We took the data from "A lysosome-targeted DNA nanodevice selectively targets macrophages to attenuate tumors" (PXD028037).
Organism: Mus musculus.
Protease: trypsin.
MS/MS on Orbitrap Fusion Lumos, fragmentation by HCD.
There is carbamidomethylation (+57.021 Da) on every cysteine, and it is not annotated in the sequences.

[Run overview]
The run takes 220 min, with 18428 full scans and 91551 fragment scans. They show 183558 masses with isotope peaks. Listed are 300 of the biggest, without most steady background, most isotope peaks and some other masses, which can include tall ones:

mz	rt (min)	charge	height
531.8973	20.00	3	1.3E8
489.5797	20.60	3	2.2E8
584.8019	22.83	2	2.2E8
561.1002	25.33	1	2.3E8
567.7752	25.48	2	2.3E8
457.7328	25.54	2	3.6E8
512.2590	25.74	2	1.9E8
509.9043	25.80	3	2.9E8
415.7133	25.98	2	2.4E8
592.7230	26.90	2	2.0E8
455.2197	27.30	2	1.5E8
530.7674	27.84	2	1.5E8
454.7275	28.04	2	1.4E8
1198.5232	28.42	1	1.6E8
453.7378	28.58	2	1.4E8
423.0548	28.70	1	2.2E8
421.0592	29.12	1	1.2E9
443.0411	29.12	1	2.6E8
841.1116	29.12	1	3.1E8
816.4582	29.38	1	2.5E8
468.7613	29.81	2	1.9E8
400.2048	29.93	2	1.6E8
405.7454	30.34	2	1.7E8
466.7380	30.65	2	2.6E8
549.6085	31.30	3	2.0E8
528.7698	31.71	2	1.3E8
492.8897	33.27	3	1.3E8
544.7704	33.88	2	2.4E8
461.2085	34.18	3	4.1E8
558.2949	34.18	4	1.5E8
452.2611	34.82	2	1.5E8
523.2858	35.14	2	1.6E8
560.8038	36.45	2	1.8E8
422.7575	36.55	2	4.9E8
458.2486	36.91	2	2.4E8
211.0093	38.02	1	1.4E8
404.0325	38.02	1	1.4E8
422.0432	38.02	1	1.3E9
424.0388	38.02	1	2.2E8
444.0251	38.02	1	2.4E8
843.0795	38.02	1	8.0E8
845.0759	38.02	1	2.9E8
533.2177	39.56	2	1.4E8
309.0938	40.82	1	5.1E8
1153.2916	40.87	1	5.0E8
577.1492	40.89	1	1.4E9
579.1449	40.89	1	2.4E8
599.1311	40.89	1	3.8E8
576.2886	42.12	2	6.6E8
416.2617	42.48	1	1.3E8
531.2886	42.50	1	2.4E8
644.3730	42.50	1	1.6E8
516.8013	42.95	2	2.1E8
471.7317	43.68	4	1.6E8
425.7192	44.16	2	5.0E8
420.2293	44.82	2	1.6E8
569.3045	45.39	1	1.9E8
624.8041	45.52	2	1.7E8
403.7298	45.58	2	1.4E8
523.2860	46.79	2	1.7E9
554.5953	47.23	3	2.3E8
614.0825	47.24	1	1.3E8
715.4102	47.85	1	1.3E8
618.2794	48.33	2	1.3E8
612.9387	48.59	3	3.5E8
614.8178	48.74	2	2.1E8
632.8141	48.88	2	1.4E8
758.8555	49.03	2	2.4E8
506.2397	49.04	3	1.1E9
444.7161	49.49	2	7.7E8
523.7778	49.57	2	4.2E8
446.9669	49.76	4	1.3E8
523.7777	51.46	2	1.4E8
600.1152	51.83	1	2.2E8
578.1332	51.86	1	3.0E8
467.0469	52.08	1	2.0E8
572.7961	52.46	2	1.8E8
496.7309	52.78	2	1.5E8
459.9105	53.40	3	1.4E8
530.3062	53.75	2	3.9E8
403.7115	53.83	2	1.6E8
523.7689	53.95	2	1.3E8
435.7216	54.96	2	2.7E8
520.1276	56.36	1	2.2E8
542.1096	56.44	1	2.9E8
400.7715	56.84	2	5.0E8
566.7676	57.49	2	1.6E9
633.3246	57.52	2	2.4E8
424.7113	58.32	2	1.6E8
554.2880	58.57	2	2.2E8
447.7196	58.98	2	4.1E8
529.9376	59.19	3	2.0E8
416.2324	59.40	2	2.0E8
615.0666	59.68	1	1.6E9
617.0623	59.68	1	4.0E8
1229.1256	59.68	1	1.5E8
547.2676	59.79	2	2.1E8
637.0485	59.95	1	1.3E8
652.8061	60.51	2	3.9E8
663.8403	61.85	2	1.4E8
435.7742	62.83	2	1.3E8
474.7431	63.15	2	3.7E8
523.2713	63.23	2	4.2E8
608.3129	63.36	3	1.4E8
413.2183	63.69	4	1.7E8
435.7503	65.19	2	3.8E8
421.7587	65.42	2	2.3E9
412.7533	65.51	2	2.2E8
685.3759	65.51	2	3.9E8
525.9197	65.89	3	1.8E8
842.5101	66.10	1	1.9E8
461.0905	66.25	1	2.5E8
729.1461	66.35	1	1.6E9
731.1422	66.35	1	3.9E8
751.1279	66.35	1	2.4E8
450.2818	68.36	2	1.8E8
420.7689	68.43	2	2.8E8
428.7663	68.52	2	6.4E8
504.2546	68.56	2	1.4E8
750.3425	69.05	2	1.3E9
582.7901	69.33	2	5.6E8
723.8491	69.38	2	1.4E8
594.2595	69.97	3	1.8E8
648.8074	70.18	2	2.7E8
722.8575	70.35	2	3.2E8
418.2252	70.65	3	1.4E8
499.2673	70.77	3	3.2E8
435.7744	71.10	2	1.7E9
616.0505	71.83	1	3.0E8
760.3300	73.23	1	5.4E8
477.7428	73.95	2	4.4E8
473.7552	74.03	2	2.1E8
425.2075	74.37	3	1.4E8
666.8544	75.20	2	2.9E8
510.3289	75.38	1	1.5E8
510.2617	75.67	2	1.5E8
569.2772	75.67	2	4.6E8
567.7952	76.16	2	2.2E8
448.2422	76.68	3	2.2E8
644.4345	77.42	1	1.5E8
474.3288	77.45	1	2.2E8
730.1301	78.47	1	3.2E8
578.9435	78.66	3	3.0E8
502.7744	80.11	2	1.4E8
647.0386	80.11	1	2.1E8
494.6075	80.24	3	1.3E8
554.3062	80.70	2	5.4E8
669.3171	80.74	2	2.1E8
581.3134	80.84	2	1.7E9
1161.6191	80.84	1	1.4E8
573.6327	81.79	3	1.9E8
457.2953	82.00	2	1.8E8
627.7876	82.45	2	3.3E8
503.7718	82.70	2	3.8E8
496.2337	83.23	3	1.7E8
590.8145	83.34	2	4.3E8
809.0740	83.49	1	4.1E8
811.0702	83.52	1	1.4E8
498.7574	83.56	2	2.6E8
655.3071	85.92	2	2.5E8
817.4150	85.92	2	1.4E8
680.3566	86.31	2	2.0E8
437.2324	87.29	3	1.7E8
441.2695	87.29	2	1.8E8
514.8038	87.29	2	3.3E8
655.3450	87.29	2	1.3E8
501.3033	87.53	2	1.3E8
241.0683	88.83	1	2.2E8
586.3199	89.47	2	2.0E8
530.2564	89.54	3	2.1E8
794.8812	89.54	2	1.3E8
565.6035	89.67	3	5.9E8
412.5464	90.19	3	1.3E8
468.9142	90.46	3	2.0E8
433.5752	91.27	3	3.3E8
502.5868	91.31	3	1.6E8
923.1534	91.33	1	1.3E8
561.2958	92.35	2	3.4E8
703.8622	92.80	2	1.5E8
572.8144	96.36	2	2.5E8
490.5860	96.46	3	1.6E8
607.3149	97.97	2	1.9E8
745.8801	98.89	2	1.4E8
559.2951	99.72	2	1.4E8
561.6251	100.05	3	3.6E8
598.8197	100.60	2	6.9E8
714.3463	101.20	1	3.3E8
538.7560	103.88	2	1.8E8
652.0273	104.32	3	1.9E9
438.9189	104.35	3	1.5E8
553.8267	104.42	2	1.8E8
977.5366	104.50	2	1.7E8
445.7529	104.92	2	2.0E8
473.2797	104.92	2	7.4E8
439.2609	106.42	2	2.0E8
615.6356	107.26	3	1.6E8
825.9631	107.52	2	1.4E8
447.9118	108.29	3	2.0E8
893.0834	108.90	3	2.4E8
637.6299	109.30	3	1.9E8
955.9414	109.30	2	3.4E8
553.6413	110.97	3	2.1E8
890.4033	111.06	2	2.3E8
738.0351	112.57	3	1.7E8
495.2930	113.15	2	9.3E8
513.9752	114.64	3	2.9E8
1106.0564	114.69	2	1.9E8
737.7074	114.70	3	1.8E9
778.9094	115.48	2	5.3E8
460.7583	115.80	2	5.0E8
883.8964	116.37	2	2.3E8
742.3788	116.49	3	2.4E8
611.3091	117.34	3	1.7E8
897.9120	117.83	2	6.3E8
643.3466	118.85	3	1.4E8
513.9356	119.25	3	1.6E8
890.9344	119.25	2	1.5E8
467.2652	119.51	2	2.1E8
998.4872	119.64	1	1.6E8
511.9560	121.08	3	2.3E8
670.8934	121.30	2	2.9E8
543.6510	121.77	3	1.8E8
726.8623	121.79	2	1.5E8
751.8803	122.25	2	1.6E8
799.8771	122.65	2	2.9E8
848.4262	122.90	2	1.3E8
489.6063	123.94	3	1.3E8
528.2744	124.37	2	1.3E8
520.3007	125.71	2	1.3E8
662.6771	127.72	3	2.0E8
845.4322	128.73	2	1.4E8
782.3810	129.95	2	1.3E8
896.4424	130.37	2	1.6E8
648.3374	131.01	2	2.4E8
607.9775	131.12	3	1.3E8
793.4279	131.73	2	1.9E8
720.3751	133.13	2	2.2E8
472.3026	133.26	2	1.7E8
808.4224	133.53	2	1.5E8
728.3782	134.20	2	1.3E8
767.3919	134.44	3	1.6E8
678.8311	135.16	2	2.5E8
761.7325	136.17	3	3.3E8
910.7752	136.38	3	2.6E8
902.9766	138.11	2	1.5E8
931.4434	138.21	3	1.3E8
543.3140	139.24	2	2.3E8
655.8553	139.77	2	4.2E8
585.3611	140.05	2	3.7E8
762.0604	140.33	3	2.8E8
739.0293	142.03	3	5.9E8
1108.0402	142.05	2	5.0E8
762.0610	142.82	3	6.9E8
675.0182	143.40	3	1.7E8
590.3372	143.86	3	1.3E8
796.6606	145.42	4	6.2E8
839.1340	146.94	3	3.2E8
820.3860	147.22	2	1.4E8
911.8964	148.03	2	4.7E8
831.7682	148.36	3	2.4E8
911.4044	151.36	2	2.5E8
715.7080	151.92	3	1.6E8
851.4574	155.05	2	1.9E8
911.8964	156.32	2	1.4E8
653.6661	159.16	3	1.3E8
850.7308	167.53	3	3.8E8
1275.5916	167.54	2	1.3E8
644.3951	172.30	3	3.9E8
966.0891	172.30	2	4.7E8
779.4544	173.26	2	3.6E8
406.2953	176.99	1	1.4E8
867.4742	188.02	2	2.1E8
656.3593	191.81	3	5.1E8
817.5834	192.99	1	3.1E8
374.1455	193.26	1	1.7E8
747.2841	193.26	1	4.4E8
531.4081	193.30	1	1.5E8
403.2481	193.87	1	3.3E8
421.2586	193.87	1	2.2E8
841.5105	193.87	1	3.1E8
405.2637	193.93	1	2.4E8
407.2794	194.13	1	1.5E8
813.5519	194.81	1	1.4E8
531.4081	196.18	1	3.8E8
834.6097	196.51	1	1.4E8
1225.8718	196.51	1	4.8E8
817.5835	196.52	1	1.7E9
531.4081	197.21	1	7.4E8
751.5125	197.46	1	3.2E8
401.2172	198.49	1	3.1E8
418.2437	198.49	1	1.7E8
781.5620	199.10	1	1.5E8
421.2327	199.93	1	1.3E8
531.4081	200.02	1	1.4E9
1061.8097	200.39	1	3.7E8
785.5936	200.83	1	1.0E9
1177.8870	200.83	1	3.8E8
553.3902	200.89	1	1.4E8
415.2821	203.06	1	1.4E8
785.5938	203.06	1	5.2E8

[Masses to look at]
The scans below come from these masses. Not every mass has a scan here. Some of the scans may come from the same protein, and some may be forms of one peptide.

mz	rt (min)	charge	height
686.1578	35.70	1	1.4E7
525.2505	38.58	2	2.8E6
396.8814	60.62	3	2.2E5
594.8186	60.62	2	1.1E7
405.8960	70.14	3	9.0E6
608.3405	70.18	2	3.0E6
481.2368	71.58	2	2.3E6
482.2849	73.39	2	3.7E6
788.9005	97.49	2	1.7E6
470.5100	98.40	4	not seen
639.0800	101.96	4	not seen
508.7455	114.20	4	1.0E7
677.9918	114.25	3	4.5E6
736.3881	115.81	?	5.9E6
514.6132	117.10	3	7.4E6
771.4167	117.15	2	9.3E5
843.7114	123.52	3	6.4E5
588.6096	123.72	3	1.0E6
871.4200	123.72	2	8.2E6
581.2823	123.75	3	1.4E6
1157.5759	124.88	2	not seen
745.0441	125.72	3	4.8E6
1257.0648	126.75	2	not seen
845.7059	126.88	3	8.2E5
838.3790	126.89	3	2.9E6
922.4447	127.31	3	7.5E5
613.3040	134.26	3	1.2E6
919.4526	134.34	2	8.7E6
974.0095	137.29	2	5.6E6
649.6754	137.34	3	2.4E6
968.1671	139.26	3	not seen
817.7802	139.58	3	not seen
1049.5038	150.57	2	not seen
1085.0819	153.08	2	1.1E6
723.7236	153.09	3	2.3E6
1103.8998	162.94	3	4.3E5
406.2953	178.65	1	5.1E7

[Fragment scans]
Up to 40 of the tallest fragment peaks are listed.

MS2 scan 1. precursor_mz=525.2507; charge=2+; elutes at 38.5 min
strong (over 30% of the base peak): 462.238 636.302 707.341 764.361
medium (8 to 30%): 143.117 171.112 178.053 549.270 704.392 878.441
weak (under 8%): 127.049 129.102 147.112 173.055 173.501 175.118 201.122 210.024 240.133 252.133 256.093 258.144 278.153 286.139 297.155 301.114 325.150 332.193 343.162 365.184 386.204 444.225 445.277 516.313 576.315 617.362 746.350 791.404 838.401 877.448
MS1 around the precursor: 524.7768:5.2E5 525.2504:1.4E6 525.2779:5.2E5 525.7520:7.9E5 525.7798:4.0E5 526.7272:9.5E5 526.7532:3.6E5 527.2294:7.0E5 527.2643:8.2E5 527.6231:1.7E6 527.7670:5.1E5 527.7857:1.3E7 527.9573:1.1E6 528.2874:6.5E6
Rank 1: GDLGASSPSMK - 99%
Fragment assignments: y1-H2O 129.102 | y1 147.112 | b2 173.055 | a3 258.144 | y2 278.153 | b3 286.139 | b4-H2O 325.150 | b4 343.162 | y3 365.184 | y4-H2O 444.225 | y4 462.238 | y5 549.270 | y6 636.302 | y7 707.341 | y8-H2O 746.350 | y8 764.361 | y9 877.448
Another precursor seems to contribute: AVSSQMIGQK (2+, m/z 524.78): b2 171.112 | y3 332.193 | y4 445.277 | y5 576.315 | y7 791.404 | y8 878.441

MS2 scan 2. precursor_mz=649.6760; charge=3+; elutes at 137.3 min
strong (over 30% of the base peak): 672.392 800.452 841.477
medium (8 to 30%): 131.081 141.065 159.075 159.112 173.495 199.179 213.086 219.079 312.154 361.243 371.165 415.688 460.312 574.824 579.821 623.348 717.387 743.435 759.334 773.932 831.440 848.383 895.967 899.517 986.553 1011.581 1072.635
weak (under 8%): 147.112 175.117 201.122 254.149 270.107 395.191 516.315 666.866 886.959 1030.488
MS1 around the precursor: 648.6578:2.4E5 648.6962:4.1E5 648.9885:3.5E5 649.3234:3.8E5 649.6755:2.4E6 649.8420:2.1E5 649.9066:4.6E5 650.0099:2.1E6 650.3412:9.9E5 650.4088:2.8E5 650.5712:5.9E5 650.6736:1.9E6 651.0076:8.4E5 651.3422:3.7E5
Rank 1: MSGIDATTALSVGAPDVTLK - 99%
Fragment assignments: y1 147.112 | internal-LS 201.122 | internal-PD 213.086 | b2 219.079 | internal-PDV 312.154 | y3 361.243 | y4 460.312 | y6 672.392 | y7 743.435 | b8-H2O 759.334 | y8 800.452 | b9 848.383 | y9 899.517 | y10 986.553 | b11-H2O 1030.488

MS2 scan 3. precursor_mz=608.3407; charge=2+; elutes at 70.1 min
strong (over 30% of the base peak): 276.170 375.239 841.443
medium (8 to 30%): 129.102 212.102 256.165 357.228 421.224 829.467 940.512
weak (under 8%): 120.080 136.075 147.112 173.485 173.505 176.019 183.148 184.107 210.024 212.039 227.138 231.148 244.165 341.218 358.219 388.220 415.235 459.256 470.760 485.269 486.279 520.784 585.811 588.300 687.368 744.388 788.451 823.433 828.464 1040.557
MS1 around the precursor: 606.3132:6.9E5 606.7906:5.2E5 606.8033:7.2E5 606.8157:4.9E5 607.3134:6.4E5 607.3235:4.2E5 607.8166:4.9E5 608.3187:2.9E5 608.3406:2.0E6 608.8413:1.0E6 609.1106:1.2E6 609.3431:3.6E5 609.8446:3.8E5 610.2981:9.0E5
Rank 1: FKVPGVEASGPK - 99%
Fragment assignments: Imm-F 120.080 | y1-H2O 129.102 | y1 147.112 | y2-NH3 227.138 | y2 244.165 | b2 276.170 | b3-H2O 357.228 | b3 375.239 | y4 388.220 | y9^2+ 421.224 | y5 459.256 | y10^2+ 470.760 | y6 588.300 | y7 687.368 | y8 744.388 | y9-H2O 823.433 | b8 828.464 | y9 841.443 | y10 940.512

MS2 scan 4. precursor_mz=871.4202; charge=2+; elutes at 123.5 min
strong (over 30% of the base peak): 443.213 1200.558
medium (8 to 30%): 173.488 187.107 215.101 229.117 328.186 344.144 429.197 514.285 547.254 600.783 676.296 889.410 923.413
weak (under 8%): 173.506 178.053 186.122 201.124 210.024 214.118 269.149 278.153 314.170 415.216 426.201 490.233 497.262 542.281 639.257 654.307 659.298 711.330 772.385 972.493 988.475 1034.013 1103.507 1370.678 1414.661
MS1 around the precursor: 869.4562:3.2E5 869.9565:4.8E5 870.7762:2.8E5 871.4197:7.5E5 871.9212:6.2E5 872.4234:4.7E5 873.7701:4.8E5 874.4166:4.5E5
Rank 1: VDIDVPDVNVEGPDMK - 99%
Fragment assignments: internal-VN-CO 186.122 | a2 187.107 | internal-DI-CO 201.124 | internal-VN 214.118 | b2 215.101 | internal-DI 229.117 | y2 278.153 | b3 328.186 | internal-DID 344.144 | a4 415.216 | internal-PDVN 426.201 | b4 443.213 | y4 490.233 | a5 514.285 | b5 542.281 | y5 547.254 | y11^2+ 600.783 | internal-PDVNVE 654.307 | y6 676.296 | y8 889.410 | y9 988.475 | y10 1103.507 | y11 1200.558 | y13 1414.661

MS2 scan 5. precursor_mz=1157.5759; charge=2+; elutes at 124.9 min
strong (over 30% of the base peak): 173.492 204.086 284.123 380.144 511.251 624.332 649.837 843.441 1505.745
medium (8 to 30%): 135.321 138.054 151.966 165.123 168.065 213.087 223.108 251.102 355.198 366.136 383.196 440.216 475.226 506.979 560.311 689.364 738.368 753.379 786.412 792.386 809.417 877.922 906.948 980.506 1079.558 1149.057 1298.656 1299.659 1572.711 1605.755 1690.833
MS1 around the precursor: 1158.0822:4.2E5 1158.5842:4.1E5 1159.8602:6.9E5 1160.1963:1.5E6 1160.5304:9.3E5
Rank 1: APDVQLNAPDVDVHGPEWNLK - 99%
Fragment assignments: internal-PD 213.087 | b3 284.123 | a4 355.198 | b4 383.196 | internal-PDVQ 440.216 | b5 511.251 | y4 560.311 | b6 624.332 | y5 689.364 | b7 738.368 | y13^2+ 753.379 | y6 786.412 | b8-NH3 792.386 | b8 809.417 | y7 843.441 | b17^2+ 877.922 | y8 980.506 | y9 1079.558 | parent-NH3^2+ 1149.057 | y13 1505.745 | y15 1690.833

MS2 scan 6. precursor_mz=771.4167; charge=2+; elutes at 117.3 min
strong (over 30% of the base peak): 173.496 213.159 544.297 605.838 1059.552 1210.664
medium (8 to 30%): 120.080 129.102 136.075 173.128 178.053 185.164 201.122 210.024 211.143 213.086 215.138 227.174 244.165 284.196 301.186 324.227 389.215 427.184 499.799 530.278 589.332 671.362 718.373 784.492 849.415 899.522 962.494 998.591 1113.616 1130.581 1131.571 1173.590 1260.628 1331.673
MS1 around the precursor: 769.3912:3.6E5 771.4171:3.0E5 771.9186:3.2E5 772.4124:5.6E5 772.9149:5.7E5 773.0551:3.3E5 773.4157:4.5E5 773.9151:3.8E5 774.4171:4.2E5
Rank 1: ISMPDVDLELKGPK - 99%
Fragment assignments: y1-H2O 129.102 | a2 173.128 | b2 201.122 | y2 244.165 | y3 301.186 | internal-PDVD 427.184 | y9^2+ 499.799 | y11^2+ 605.838 | y12^2+ 671.362 | y7 784.492 | y8 899.522 | y9 998.591 | y10 1113.616 | y11 1210.664
Another precursor seems to contribute: VLASNPIMESIGNAK (2+, m/z 772.41): b2 213.159 | b3 284.196 | y4 389.215 | y6 589.332 | y7 718.373 | y8 849.415 | y9 962.494 | y10 1059.552 | y11 1173.590 | y12 1260.628

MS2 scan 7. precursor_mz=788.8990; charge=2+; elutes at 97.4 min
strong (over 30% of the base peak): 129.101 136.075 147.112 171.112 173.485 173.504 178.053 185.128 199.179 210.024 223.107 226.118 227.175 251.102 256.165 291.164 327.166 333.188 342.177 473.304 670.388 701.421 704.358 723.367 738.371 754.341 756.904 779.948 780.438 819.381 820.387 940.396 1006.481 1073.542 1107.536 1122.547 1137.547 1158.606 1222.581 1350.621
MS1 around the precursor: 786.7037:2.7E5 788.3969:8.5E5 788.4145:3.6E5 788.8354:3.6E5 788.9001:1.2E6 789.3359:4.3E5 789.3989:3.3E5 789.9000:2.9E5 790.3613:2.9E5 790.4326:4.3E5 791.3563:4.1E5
Rank 1: TPQISM(ox)SDIDLNVK - 90%
Fragment assignments: y1-H2O 129.101 | y1 147.112 | a2 171.112 | b3 327.166 | y4 473.304 | y6 701.421 | y13^2+ 738.371 | y10-CH4SO 1073.542 | y10 1137.547

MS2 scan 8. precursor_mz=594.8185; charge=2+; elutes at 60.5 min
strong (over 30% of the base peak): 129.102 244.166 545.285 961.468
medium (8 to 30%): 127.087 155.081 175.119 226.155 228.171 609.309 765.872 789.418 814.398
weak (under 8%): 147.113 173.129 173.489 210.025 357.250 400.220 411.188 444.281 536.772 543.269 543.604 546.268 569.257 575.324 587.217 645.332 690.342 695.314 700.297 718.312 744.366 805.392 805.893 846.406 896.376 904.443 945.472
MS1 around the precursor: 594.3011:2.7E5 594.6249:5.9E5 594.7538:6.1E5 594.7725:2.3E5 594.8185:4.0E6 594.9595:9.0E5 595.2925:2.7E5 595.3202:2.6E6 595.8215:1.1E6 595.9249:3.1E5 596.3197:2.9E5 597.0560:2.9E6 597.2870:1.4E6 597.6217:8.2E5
Rank 1: VKGDVDMSLPK - 99%
Fragment assignments: y1-H2O 129.102 | y1 147.113 | y2-H2O 226.155 | b2 228.171 | y2 244.166 | y3 357.250 | b4 400.220 | y4 444.281 | y10-NH3^2+ 536.772 | y10^2+ 545.285 | y5 575.324 | y7 789.418 | y8 904.443 | b9 945.472 | y9 961.468

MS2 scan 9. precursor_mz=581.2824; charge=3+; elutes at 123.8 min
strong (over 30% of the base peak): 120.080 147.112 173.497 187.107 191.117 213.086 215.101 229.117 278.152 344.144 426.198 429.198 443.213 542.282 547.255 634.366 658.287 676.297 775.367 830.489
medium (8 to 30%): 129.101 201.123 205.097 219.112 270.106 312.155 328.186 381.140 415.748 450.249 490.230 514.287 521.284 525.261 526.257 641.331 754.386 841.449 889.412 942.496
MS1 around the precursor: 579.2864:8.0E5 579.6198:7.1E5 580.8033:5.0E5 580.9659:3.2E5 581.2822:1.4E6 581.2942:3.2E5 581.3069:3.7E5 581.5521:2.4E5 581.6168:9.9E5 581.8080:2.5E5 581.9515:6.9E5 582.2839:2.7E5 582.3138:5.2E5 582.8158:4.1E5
The same neutral mass as scan 4, at another charge and at about the same time. Recurring here: that scan's b3, b4, b5, y2, y4, y5, y6 and y8.
Rank 1: VDIDVPDVNVEGPDMK - 99%
Fragment assignments: y1-H2O 129.101 | y1 147.112 | a2 187.107 | internal-DI-CO 201.123 | internal-PD 213.086 | b2 215.101 | internal-DI 229.117 | internal-GPD 270.106 | y2 278.152 | internal-DVP 312.155 | b3 328.186 | internal-DID 344.144 | internal-PDVN 426.198 | b4 443.213 | y4 490.230 | a5 514.287 | b5 542.282 | y5 547.255 | y6-H2O 658.287 | y6 676.297 | y7 775.367 | y8 889.412

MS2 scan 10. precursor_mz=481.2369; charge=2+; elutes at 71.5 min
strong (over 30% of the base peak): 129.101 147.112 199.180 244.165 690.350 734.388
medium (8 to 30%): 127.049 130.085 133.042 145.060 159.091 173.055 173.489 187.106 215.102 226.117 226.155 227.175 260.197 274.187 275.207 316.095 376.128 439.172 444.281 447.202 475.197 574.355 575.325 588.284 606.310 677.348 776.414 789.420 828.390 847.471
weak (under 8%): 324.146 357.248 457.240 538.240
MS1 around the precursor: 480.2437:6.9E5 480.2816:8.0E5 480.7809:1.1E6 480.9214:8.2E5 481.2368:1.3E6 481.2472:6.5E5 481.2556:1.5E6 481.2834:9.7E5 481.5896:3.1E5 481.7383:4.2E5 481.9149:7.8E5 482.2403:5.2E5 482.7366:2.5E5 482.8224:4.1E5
Relative to scan 8, this peptide measures about 227.16 Da lighter. Shared peaks include that scan's y1, y2, y3, y4, y5 and y7. Shifted by that mass: that scan's b4 to 173.055 (b2 here).
Rank 1: GDVDMSLPK - 99%
Fragment assignments: y1-H2O 129.101 | y1-NH3 130.085 | a2 145.060 | y1 147.112 | b2 173.055 | y2-H2O 226.155 | y2 244.165 | y3 357.248 | y4 444.281 | y5 575.325 | y6 690.350 | y7 789.420

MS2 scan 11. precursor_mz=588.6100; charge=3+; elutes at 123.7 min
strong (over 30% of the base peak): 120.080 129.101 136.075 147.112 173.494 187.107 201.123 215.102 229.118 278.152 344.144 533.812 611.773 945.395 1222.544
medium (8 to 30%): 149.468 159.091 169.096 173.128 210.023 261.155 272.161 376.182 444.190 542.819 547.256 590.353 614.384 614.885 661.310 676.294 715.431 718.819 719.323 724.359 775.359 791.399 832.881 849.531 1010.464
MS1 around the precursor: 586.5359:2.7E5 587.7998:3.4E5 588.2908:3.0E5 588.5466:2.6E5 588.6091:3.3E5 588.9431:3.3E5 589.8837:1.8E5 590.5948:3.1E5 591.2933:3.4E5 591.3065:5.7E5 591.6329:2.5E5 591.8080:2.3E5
Against scan 4, the neutral mass is about 21.98 Da heavier. Shared peaks include that scan's b2, y2, y5 and y6. Shifted by that mass, divided by the ion's charge: that scan's y11 to 1222.544, y11^2+ to 611.773.
Rank 1: VDIDVPDVNVEGPDMK with a sodium ion in place of a proton (+21.982 Da); the site is not settled - 90%
Fragment assignments: y1-H2O 129.101 | y1 147.112 | a2 187.107 | b2 215.102 | y2 278.152 | internal-DID 344.144 | y5 547.256 | y11^2+ 611.773 | y12^2+ 661.310 | y6 676.294 | y13^2+ 718.819 | y13^2+ isotope 719.323 | y7 775.359 | y15^2+ 832.881 | y11 1222.544

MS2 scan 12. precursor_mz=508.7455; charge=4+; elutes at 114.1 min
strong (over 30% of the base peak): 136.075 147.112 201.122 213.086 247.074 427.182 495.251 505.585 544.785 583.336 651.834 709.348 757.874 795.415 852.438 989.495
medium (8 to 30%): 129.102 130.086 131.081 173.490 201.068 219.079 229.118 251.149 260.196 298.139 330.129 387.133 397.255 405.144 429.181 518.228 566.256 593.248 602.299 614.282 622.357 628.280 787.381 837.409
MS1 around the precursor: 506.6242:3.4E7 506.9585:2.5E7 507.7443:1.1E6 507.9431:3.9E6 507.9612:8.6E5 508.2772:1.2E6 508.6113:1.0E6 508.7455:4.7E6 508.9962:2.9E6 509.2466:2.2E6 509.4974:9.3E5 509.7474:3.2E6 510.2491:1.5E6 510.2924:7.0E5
Rank 1: MDISAPDVDVHGPDWHLK - 99%
Fragment assignments: y1-H2O 129.102 | y1-NH3 130.086 | y1 147.112 | internal-IS 201.122 | internal-PD 213.086 | a2 219.079 | internal-DI 229.118 | b2 247.074 | internal-HL 251.149 | y2 260.196 | internal-DVD 330.129 | y3 397.255 | internal-PDVD 427.182 | b4-H2O 429.181 | y8^2+ 495.251 | y13^3+ 505.585 | b5 518.228 | y9^2+ 544.785 | y4 583.336 | y10^2+ 602.299 | y11^2+ 651.834 | y12^2+ 709.348 | y13^2+ 757.874 | y6 795.415 | y7 852.438 | y8 989.495

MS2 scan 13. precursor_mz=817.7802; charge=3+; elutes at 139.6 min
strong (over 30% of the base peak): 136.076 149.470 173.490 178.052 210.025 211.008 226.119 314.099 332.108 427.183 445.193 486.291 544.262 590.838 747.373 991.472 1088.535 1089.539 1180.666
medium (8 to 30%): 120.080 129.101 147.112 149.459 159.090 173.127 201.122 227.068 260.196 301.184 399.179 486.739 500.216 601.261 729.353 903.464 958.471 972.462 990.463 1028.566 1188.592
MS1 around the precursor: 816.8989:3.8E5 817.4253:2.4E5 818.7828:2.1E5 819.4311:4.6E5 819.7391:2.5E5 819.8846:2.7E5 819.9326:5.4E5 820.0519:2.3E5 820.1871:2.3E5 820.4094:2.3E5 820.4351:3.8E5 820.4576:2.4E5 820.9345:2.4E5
Rank 1: APSFSVSAPQVSIPDVNVNLKGPK - 60%
Fragment assignments: Imm-F 120.080 | y1-H2O 129.101 | y1 147.112 | y3 301.184 | y11^2+ 590.838 | b8-H2O 729.353 | b8 747.373 | b10 972.462 | y11 1180.666

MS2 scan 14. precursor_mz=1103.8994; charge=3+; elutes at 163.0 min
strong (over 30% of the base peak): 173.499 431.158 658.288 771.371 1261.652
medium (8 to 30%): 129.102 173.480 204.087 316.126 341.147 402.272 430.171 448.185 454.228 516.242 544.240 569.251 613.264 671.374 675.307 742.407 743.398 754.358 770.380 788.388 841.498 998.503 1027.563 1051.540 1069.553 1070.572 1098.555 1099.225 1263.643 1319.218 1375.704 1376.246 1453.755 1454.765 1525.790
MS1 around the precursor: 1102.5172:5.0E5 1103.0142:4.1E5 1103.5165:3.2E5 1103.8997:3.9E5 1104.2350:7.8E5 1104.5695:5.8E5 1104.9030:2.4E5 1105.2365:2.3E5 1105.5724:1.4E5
Rank 1: QGFDLNIPGGEIDTSLKAPDVDVSVAGPDAALK - 90%
Fragment assignments: y1-H2O 129.102 | b3-NH3 316.126 | internal-PGGE 341.147 | y4 402.272 | b4-H2O 430.171 | b4-NH3 431.158 | b4 448.185 | internal-PGGEI 454.228 | b5-NH3 544.240 | b6-NH3 658.288 | y7 671.374 | b6 675.307 | y8 742.407 | b7-H2O 770.380 | b7-NH3 771.371 | b7 788.388 | y11 1027.563 | y26^2+ 1261.652 | y15 1453.755 | y15 isotope 1454.765

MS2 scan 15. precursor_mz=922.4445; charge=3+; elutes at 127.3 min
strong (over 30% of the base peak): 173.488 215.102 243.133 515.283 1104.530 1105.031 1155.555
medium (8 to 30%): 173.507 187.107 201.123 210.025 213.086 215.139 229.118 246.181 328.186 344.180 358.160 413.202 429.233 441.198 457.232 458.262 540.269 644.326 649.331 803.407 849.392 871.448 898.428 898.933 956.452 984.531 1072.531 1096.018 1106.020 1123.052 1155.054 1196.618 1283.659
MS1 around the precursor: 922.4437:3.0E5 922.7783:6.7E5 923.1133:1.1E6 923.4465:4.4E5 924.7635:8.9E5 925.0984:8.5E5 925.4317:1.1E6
Rank 1: VDLETPSLDVHM(ox)ESPDINIEGPDVK - 99%
Fragment assignments: a2 187.107 | internal-SL 201.123 | internal-PD 213.086 | b2 215.102 | internal-LE-CO 215.139 | internal-DL 229.118 | internal-LE 243.133 | y2 246.181 | b3 328.186 | y3-NH3 344.180 | internal-DLE 358.160 | internal-PSLD 413.202 | a4 429.233 | b4 457.232 | y4 458.262 | y5 515.283 | b5-H2O 540.269 | y6 644.326 | internal-PSLDVH 649.331 | y8 871.448 | y16^2+ 898.428 | y16^2+ isotope 898.933 | y9 984.531 | y20-CH4SO^2+ 1072.531 | y20-NH3^2+ 1096.018 | y20^2+ 1104.530 | y20^2+ isotope 1105.031 | y21-CH4SO^2+ 1123.052 | y21^2+ 1155.054 | y21^2+ isotope 1155.555 | y11 1196.618 | y12 1283.659

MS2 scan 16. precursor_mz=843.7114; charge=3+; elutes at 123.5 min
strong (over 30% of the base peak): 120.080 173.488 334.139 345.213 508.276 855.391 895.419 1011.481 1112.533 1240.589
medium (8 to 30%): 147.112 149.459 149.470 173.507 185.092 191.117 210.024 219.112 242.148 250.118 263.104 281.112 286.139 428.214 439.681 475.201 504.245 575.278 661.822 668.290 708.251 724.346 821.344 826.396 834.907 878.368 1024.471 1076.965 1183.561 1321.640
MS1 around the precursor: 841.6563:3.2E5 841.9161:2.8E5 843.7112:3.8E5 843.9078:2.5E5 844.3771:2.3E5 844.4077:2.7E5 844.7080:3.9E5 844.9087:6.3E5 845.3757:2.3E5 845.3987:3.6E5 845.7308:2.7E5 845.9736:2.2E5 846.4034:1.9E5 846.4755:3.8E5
Rank 1: M(ox)EGGSTEIGAQMPSLEGGLSTSDMK - 90%
Fragment assignments: y1 147.112 | y6 668.290 | b7 708.251 | b8 821.344 | y16^2+ 826.396 | b9 878.368 | y9 895.419 | y10 1024.471 | y13 1321.640
Another precursor seems to contribute: AFDLGATGVMTDYPTK (2+, m/z 843.91): y3 345.213 | b5 504.245 | y4 508.276 | y10 1112.533 | y12 1240.589

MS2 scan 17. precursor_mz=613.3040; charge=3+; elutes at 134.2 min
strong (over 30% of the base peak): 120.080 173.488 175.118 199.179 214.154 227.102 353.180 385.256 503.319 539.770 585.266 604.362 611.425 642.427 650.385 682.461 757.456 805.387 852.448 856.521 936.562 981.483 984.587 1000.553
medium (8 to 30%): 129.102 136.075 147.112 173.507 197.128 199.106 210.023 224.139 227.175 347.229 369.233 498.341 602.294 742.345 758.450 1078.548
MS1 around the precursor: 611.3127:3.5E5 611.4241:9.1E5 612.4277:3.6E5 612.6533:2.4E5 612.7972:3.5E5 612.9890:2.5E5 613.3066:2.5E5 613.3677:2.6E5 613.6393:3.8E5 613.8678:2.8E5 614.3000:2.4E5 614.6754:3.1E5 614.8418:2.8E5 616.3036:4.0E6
Rank 1: GPSFNVASPESDFGVSLK - 90%
Fragment assignments: Imm-F 120.080 | y1-H2O 129.102 | y1 147.112 | y3 347.229 | y5 503.319 | y10^2+ 539.770 | b6-NH3 585.266 | b6 602.294 | y6 650.385 | b8-H2O 742.345 | y8 852.448 | y9 981.483 | y10 1078.548
Another precursor seems to contribute: LIGNM(ox)ALLPLR (2+, m/z 613.87): y1 175.118 | b2 227.175 | y3 385.256 | y4 498.341 | y5 611.425 | y6 682.461 | y9 1000.553

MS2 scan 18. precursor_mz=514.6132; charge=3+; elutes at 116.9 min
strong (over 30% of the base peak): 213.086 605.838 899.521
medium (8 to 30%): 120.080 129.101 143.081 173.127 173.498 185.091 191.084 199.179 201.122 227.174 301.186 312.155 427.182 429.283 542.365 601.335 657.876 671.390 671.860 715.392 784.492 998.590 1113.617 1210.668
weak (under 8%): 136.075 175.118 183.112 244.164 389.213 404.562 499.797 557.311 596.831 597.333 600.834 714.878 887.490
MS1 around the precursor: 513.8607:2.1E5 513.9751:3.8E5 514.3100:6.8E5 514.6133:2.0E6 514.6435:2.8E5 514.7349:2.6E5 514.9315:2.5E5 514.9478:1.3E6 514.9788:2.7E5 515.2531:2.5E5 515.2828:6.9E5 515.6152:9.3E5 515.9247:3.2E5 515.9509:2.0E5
The same neutral mass as scan 6, at another charge and at about the same time. Recurring here: that scan's y3, y7, y8, y9, y9^2+, y10, y11 and y11^2+.
Rank 1: ISMPDVDLELKGPK - 99%
Fragment assignments: y1-H2O 129.101 | a2 173.127 | b2-H2O 183.112 | internal-PD-CO 185.091 | b2 201.122 | internal-PD 213.086 | y2 244.164 | y3 301.186 | internal-PDV 312.155 | internal-PDVD 427.182 | y4 429.283 | y9^2+ 499.797 | y5 542.365 | y10^2+ 557.311 | y11-H2O^2+ 596.831 | y11-H2O^2+ isotope 597.333 | y11^2+ 605.838 | y13^2+ 714.878 | y7 784.492 | y8 899.521 | y9 998.590 | y10 1113.617 | y11 1210.668

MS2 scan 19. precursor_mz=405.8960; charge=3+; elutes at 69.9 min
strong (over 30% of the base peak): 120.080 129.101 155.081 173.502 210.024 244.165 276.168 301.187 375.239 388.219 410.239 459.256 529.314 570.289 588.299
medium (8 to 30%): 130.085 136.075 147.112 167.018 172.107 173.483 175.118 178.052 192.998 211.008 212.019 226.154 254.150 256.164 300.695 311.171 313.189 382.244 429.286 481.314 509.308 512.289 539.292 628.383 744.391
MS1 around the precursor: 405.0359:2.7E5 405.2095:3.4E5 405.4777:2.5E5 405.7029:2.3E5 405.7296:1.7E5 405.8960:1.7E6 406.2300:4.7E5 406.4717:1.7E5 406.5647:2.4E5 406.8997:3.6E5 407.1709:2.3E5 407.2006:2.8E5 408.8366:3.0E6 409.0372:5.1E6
The same neutral mass as scan 3, in a different charge state and at about the same time. The peaks in common include that scan's b2, b3, y1, y2, y4, y5, y6 and y8.
Rank 1: FKVPGVEASGPK - 99%
Fragment assignments: Imm-F 120.080 | y1-H2O 129.101 | y1-NH3 130.085 | y1 147.112 | internal-PG 155.081 | y2-H2O 226.154 | y2 244.165 | internal-VPG 254.150 | b2 276.168 | y3 301.187 | b3 375.239 | internal-KVPG 382.244 | y4 388.219 | y5 459.256 | b5-NH3 512.289 | b5 529.314 | y6-H2O 570.289 | y6 588.299 | b6 628.383 | y8 744.391

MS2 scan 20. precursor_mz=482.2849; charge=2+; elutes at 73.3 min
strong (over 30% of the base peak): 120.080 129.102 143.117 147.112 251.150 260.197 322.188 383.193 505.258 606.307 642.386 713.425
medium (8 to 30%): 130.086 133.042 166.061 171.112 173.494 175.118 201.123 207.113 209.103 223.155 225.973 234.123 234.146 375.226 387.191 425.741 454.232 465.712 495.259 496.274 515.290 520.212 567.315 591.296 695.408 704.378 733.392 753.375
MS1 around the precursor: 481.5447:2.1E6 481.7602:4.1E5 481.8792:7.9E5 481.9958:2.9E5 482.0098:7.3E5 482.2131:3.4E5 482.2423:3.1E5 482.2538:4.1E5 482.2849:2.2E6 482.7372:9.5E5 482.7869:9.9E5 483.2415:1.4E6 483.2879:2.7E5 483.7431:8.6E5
Rank 1: LHAPGLDLK - 99%
Fragment assignments: y1-H2O 129.102 | y1-NH3 130.086 | internal-GL-CO 143.117 | y1 147.112 | internal-GL 171.112 | internal-HA 209.103 | a2 223.155 | b2 251.150 | y2 260.197 | b3 322.188 | y3 375.226 | internal-PGLD 383.193 | y8^2+ 425.741 | internal-PGLDL 496.274 | y6 642.386 | y7-H2O 695.408 | b7 704.378 | y7 713.425

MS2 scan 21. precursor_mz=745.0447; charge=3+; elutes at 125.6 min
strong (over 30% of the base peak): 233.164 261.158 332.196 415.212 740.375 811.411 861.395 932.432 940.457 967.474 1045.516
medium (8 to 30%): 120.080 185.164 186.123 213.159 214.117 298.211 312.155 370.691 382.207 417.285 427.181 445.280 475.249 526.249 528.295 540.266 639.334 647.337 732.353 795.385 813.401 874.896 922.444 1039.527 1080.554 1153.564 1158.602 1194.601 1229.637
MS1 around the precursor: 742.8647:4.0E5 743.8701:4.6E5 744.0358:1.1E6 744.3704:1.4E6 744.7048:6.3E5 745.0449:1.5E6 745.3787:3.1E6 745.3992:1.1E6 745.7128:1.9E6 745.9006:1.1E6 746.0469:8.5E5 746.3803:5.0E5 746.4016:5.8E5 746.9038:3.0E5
Rank 1: VPDVDISSPGINVEAPDIHMK - 98%
Fragment assignments: internal-NV-CO 186.123 | internal-NV 214.117 | b3 312.155 | y6^2+ 370.691 | internal-PGIN 382.207 | y3 415.212 | internal-PDVD 427.181 | b5 526.249 | y4 528.295 | internal-PDVDI 540.266 | b6 639.334 | y6 740.375 | b8-H2O 795.385 | y7 811.411 | b8 813.401 | y8-H2O 922.444 | y8 940.457 | b10 967.474 | y9 1039.527 | b11 1080.554 | y10 1153.564 | b12 1194.601

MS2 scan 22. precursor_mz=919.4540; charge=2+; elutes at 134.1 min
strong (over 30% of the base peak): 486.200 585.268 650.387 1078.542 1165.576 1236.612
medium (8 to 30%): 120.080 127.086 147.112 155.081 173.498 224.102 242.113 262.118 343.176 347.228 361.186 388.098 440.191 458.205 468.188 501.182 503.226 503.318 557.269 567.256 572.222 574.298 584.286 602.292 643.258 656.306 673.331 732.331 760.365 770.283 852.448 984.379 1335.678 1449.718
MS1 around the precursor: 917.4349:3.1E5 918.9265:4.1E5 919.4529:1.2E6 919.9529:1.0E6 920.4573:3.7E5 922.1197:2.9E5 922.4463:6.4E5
Same neutral mass as scan 17, in a different charge state and at about the same time. The peaks in common include that scan's b6, y1, y3, y5, y6, y8 and y10.
Rank 1: GPSFNVASPESDFGVSLK - 99%
Fragment assignments: Imm-F 120.080 | a2 127.086 | y1 147.112 | b2 155.081 | b3-H2O 224.102 | b3 242.113 | internal-FN 262.118 | y3 347.228 | internal-FNV 361.186 | b5-NH3 486.200 | b5 503.226 | y5 503.318 | a6 574.298 | b6-H2O 584.286 | b6-NH3 585.268 | b6 602.292 | y6 650.387 | b7-NH3 656.306 | b7 673.331 | b8 760.365 | y8 852.448 | y10 1078.542 | y11 1165.576 | y12 1236.612 | y13 1335.678 | y14 1449.718

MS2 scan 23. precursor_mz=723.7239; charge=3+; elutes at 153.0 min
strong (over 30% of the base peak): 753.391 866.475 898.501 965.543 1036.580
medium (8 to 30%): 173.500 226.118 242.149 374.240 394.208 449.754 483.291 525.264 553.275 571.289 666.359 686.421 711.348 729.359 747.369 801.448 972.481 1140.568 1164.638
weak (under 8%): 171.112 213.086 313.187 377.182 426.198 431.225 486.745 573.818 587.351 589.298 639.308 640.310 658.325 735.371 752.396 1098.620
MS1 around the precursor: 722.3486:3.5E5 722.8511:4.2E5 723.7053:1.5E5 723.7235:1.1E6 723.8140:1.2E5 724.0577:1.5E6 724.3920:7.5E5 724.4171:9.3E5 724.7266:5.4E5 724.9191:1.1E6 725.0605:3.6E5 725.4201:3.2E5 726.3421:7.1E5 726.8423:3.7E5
Rank 1: APSFSVSAPQVSIPDVNVNLK - 90%
Fragment assignments: internal-PD 213.086 | internal-PQ 226.118 | internal-VNV 313.187 | y3 374.240 | internal-PDVN 426.198 | y8^2+ 449.754 | internal-PDVNV 525.264 | b6-H2O 571.289 | y5 587.351 | b6 589.298 | internal-PDVNVN 639.308 | b7-H2O 658.325 | y6 686.421 | b8-H2O 729.359 | b8 747.369 | y7 801.448 | y8 898.501 | b10 972.481 | y10 1098.620 | b12-H2O 1140.568

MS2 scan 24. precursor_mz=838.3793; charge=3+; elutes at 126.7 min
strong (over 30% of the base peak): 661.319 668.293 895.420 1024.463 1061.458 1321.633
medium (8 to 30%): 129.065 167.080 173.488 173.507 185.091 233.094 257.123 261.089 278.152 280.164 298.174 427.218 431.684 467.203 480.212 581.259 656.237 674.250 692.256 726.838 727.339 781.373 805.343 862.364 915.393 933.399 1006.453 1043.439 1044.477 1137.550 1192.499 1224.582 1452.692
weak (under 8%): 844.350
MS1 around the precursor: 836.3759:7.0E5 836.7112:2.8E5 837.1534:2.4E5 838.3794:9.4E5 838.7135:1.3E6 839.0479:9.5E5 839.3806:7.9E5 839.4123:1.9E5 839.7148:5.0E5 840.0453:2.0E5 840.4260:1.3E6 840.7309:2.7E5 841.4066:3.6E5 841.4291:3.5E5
Relative to scan 16, this peptide measures about 16.00 Da lighter. Recurring here: that scan's y6, y9, y10 and y13. Shifted by that mass: scan 16's b7 to 692.256, b8 to 805.343, b9 to 862.364.
Rank 1: MEGGSTEIGAQMPSLEGGLSTSDMK - 99%
Fragment assignments: internal-GA 129.065 | internal-PS-H2O 167.080 | internal-PS 185.091 | a2 233.094 | internal-GAQ 257.123 | b2 261.089 | y2 278.152 | internal-PSL-H2O 280.164 | internal-PSL 298.174 | internal-PSLE 427.218 | y4 480.212 | y5 581.259 | y13^2+ 661.319 | y6 668.293 | b7-H2O 674.250 | b7 692.256 | y14^2+ 726.838 | y14^2+ isotope 727.339 | y7 781.373 | b8 805.343 | b9-H2O 844.350 | b9 862.364 | y9 895.420 | b10-H2O 915.393 | b10 933.399 | y10-H2O 1006.453 | y10 1024.463 | b11-H2O 1043.439 | b11 1061.458 | y11 1137.550 | b12 1192.499 | y12 1224.582 | y13 1321.633

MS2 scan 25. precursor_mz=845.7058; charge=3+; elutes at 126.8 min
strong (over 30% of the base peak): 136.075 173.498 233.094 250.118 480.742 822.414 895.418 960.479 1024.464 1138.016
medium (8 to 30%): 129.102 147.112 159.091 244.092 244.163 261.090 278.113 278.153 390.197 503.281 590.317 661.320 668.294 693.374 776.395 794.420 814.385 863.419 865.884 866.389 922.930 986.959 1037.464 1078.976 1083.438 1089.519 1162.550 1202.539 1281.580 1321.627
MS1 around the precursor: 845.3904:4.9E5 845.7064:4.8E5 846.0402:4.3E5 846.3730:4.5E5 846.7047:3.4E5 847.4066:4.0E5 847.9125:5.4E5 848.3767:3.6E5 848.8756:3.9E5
Rank 1: MEGGSTEIGAQMPSLEGGLSTSDMK plus a sodium ion in place of a proton (+21.982 Da), site not determined - 40%
Fragment assignments: y1-H2O 129.102 | y1 147.112 | a2 233.094 | internal-EGG 244.092 | b2 261.090 | y2 278.153 | y13^2+ 661.320 | y6 668.294 | y9 895.418 | y19^2+ 986.959 | y10 1024.464 | y20^2+ 1037.464 | b11 1083.438 | y23^2+ 1138.016 | y24^2+ 1202.539 | y13 1321.627

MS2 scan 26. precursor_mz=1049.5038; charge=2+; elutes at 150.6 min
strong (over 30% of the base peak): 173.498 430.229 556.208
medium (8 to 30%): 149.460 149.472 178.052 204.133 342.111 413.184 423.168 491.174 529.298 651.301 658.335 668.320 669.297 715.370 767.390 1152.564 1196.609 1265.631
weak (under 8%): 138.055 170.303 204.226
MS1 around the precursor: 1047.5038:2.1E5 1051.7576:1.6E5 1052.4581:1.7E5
Rank 1: CPTVDIDTPDVNIEVPEGK - 90%
Fragment assignments: y2 204.133 | y4 430.229 | y5 529.298 | y6 658.335 | internal-PDVNIE 668.320 | y11 1196.609

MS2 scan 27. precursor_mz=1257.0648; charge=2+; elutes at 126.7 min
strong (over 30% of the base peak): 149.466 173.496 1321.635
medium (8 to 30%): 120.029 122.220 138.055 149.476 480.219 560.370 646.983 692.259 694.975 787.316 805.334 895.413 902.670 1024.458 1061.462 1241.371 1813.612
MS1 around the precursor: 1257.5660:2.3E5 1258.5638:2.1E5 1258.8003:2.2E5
Same neutral mass as scan 24, at another charge and at about the same time. Recurring here: that scan's b7, b8, b11, y4, y9, y10 and y13.
Rank 1: MEGGSTEIGAQMPSLEGGLSTSDMK - 90%
Fragment assignments: y4 480.219 | b7 692.259 | b8-H2O 787.316 | b8 805.334 | y9 895.413 | y10 1024.458 | b11 1061.462 | y13 1321.635

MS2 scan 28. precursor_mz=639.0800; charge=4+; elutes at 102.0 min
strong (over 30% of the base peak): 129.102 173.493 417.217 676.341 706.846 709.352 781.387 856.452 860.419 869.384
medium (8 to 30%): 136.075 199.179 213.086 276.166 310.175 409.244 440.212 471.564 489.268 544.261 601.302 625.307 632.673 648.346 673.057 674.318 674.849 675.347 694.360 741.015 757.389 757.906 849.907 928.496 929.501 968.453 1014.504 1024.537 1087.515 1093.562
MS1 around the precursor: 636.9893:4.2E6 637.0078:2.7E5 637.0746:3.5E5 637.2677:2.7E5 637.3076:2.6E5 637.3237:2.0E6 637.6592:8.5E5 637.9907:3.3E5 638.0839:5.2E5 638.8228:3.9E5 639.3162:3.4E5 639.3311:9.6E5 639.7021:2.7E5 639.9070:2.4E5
Rank 1: VKGGVDVSGGVSVPDINLGEGHM(ox)SVK - 60%
Fragment assignments: y1-H2O 129.102 | y13^3+ 471.564 | y10^2+ 544.261 | y6 674.318 | y13^2+ 706.846 | b10 856.452 | b12-H2O 1024.537 | y10 1087.515

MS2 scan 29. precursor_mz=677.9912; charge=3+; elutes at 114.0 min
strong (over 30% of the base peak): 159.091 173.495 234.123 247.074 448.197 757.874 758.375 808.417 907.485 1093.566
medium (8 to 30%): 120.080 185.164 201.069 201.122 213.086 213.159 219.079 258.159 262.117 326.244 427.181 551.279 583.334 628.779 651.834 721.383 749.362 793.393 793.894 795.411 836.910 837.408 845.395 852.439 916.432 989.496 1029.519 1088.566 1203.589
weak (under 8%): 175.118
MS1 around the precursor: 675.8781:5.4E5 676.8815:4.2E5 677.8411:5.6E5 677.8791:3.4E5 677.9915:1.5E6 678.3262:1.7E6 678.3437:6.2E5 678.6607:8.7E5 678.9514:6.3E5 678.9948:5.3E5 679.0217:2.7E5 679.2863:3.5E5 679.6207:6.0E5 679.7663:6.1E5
The same neutral mass as scan 12, at another charge and at about the same time. Shared peaks include scan 12's b2, y4, y6, y7, y8, y11^2+ and y13^2+.
Rank 1: MDISAPDVDVHGPDWHLK - 99%
Fragment assignments: Imm-W 159.091 | a2 219.079 | b2 247.074 | internal-PDVD 427.181 | y4 583.334 | y11^2+ 651.834 | y13-NH3^2+ 749.362 | y13^2+ 757.874 | y13^2+ isotope 758.375 | y14^2+ 793.393 | y14^2+ isotope 793.894 | y6 795.411 | y15^2+ 836.910 | y15^2+ isotope 837.408 | y7 852.439 | y8 989.496 | y9 1088.566 | y10 1203.589

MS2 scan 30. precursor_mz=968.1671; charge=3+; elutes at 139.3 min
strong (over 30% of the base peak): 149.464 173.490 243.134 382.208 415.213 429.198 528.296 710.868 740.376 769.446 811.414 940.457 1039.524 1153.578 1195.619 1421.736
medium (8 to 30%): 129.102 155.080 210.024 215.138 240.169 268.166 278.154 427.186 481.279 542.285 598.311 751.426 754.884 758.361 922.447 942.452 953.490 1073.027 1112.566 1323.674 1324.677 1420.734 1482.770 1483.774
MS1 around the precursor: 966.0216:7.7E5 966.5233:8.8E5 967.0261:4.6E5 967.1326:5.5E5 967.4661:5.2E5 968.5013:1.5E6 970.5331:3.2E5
Relative to scan 21, this peptide measures about 669.37 Da heavier. Shared peaks include that scan's y3, y4, y6, y7, y8, y9 and y10. Shifted by that mass: scan 21's b5 to 1195.619 (b11 here), b8 to 1482.770 (b14 here).
Rank 1: LEGEIKVPDVDISSPGINVEAPDIHMK - 99%
Fragment assignments: y1-H2O 129.102 | internal-PG 155.080 | a2 215.138 | b2 243.134 | internal-PGI 268.166 | y2 278.154 | internal-PGIN 382.208 | y3 415.213 | internal-PDVD 427.186 | b4 429.198 | internal-PGINV 481.279 | y4 528.296 | b5 542.285 | b11^2+ 598.311 | y13^2+ 710.868 | y6 740.376 | b7 769.446 | y7 811.414 | y8-H2O 922.447 | y8 940.457 | y9 1039.524 | y10 1153.578 | b11 1195.619 | y12 1323.674 | y12 isotope 1324.677 | y13 1420.734 | y13 isotope 1421.736 | b14 1482.770 | b14 isotope 1483.774

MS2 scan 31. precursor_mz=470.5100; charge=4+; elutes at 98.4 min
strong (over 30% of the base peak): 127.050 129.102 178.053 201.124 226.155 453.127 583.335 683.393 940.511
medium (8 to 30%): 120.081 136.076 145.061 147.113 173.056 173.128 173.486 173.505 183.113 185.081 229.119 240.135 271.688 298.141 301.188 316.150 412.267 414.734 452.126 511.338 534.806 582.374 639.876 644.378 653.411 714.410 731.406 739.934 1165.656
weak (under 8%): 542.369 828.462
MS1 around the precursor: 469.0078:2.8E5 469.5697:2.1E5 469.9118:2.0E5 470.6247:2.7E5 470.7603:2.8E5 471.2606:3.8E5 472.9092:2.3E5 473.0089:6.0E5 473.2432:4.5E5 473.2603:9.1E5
Rank 1: GDLDISIPKPEGDLKGPK - 99%
Fragment assignments: y1-H2O 129.102 | a2 145.061 | y1 147.113 | b2 173.056 | y2-H2O 226.155 | y5^2+ 271.688 | internal-DIS-H2O 298.141 | y3 301.188 | internal-DIS 316.150 | y10^2+ 534.806 | y5 542.369 | y11^2+ 583.335 | y12^2+ 639.876 | y13^2+ 683.393 | y7 714.410 | y14^2+ 739.934 | y9 940.511 | y11 1165.656

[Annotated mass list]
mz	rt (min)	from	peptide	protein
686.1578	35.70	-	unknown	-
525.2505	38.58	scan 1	GDLGASSPSMK	Ahnak
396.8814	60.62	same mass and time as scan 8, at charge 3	VKGDVDMSLPK	Ahnak
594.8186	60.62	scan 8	VKGDVDMSLPK	Ahnak
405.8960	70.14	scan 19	FKVPGVEASGPK	Ahnak
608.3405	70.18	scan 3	FKVPGVEASGPK	Ahnak
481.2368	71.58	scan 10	GDVDMSLPK	Ahnak
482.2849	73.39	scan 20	LHAPGLDLK	Ahnak
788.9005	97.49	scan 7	TPQISM(ox)SDIDLNVK	Ahnak
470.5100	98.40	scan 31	GDLDISIPKPEGDLKGPK	Ahnak
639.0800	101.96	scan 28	VKGGVDVSGGVSVPDINLGEGHM(ox)SVK (uncertain)	Ahnak, if the peptide is right
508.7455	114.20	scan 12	MDISAPDVDVHGPDWHLK	Ahnak
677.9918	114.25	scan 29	MDISAPDVDVHGPDWHLK	Ahnak
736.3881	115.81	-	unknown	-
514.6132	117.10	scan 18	ISMPDVDLELKGPK	Ahnak
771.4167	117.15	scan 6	ISMPDVDLELKGPK	Ahnak
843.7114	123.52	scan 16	M(ox)EGGSTEIGAQMPSLEGGLSTSDMK	Ahnak
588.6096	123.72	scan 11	VDIDVPDVNVEGPDMK plus a sodium ion in place of a proton (+21.982 Da), site not determined	Ahnak
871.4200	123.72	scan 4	VDIDVPDVNVEGPDMK	Ahnak
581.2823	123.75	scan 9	VDIDVPDVNVEGPDMK	Ahnak
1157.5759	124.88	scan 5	APDVQLNAPDVDVHGPEWNLK	Ahnak
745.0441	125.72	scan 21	VPDVDISSPGINVEAPDIHMK	Ahnak
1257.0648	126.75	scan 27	MEGGSTEIGAQMPSLEGGLSTSDMK	Ahnak
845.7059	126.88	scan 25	MEGGSTEIGAQMPSLEGGLSTSDMK with a sodium ion in place of a proton (+21.982 Da); the site is not settled (only a guess)	Ahnak, if the peptide is right
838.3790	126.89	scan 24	MEGGSTEIGAQMPSLEGGLSTSDMK	Ahnak
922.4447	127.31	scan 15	VDLETPSLDVHM(ox)ESPDINIEGPDVK	Ahnak
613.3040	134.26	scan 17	GPSFNVASPESDFGVSLK	Ahnak
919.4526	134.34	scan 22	GPSFNVASPESDFGVSLK	Ahnak
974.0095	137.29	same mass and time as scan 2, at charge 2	MSGIDATTALSVGAPDVTLK	Ahnak
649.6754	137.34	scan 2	MSGIDATTALSVGAPDVTLK	Ahnak
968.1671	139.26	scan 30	LEGEIKVPDVDISSPGINVEAPDIHMK	Ahnak
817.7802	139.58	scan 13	APSFSVSAPQVSIPDVNVNLKGPK (uncertain)	Ahnak, if the peptide is right
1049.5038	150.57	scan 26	CPTVDIDTPDVNIEVPEGK	Ahnak
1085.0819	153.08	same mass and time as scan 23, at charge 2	APSFSVSAPQVSIPDVNVNLK	Ahnak
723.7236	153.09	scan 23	APSFSVSAPQVSIPDVNVNLK	Ahnak
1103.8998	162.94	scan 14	QGFDLNIPGGEIDTSLKAPDVDVSVAGPDAALK	Ahnak
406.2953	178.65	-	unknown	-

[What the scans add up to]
- Scans 1, 2, 3, 4, 5, 6, 7, 8, 9, 10, 11, 12, 14, 15, 16, 17, 18, 19, 20, 21, 22, 23, 24, 26, 27, 29, 30 and 31: 20 peptides of AHNAK nucleoprotein (Ahnak, E9Q616). These scans cover residues 2833-2843, 3181-3201, 3948-3965, 4201-4219, 4294-4307, 4313-4330, 4594-4609, 4627-4640, 4727-4751, 4820-4852, 4893-4919, 4923-4934, 4964-4984, 5028-5052, 5093-5112, 5127-5146 and 5318-5335 of its 5656 residues. Scans 13, 25 and 28 may belong here too.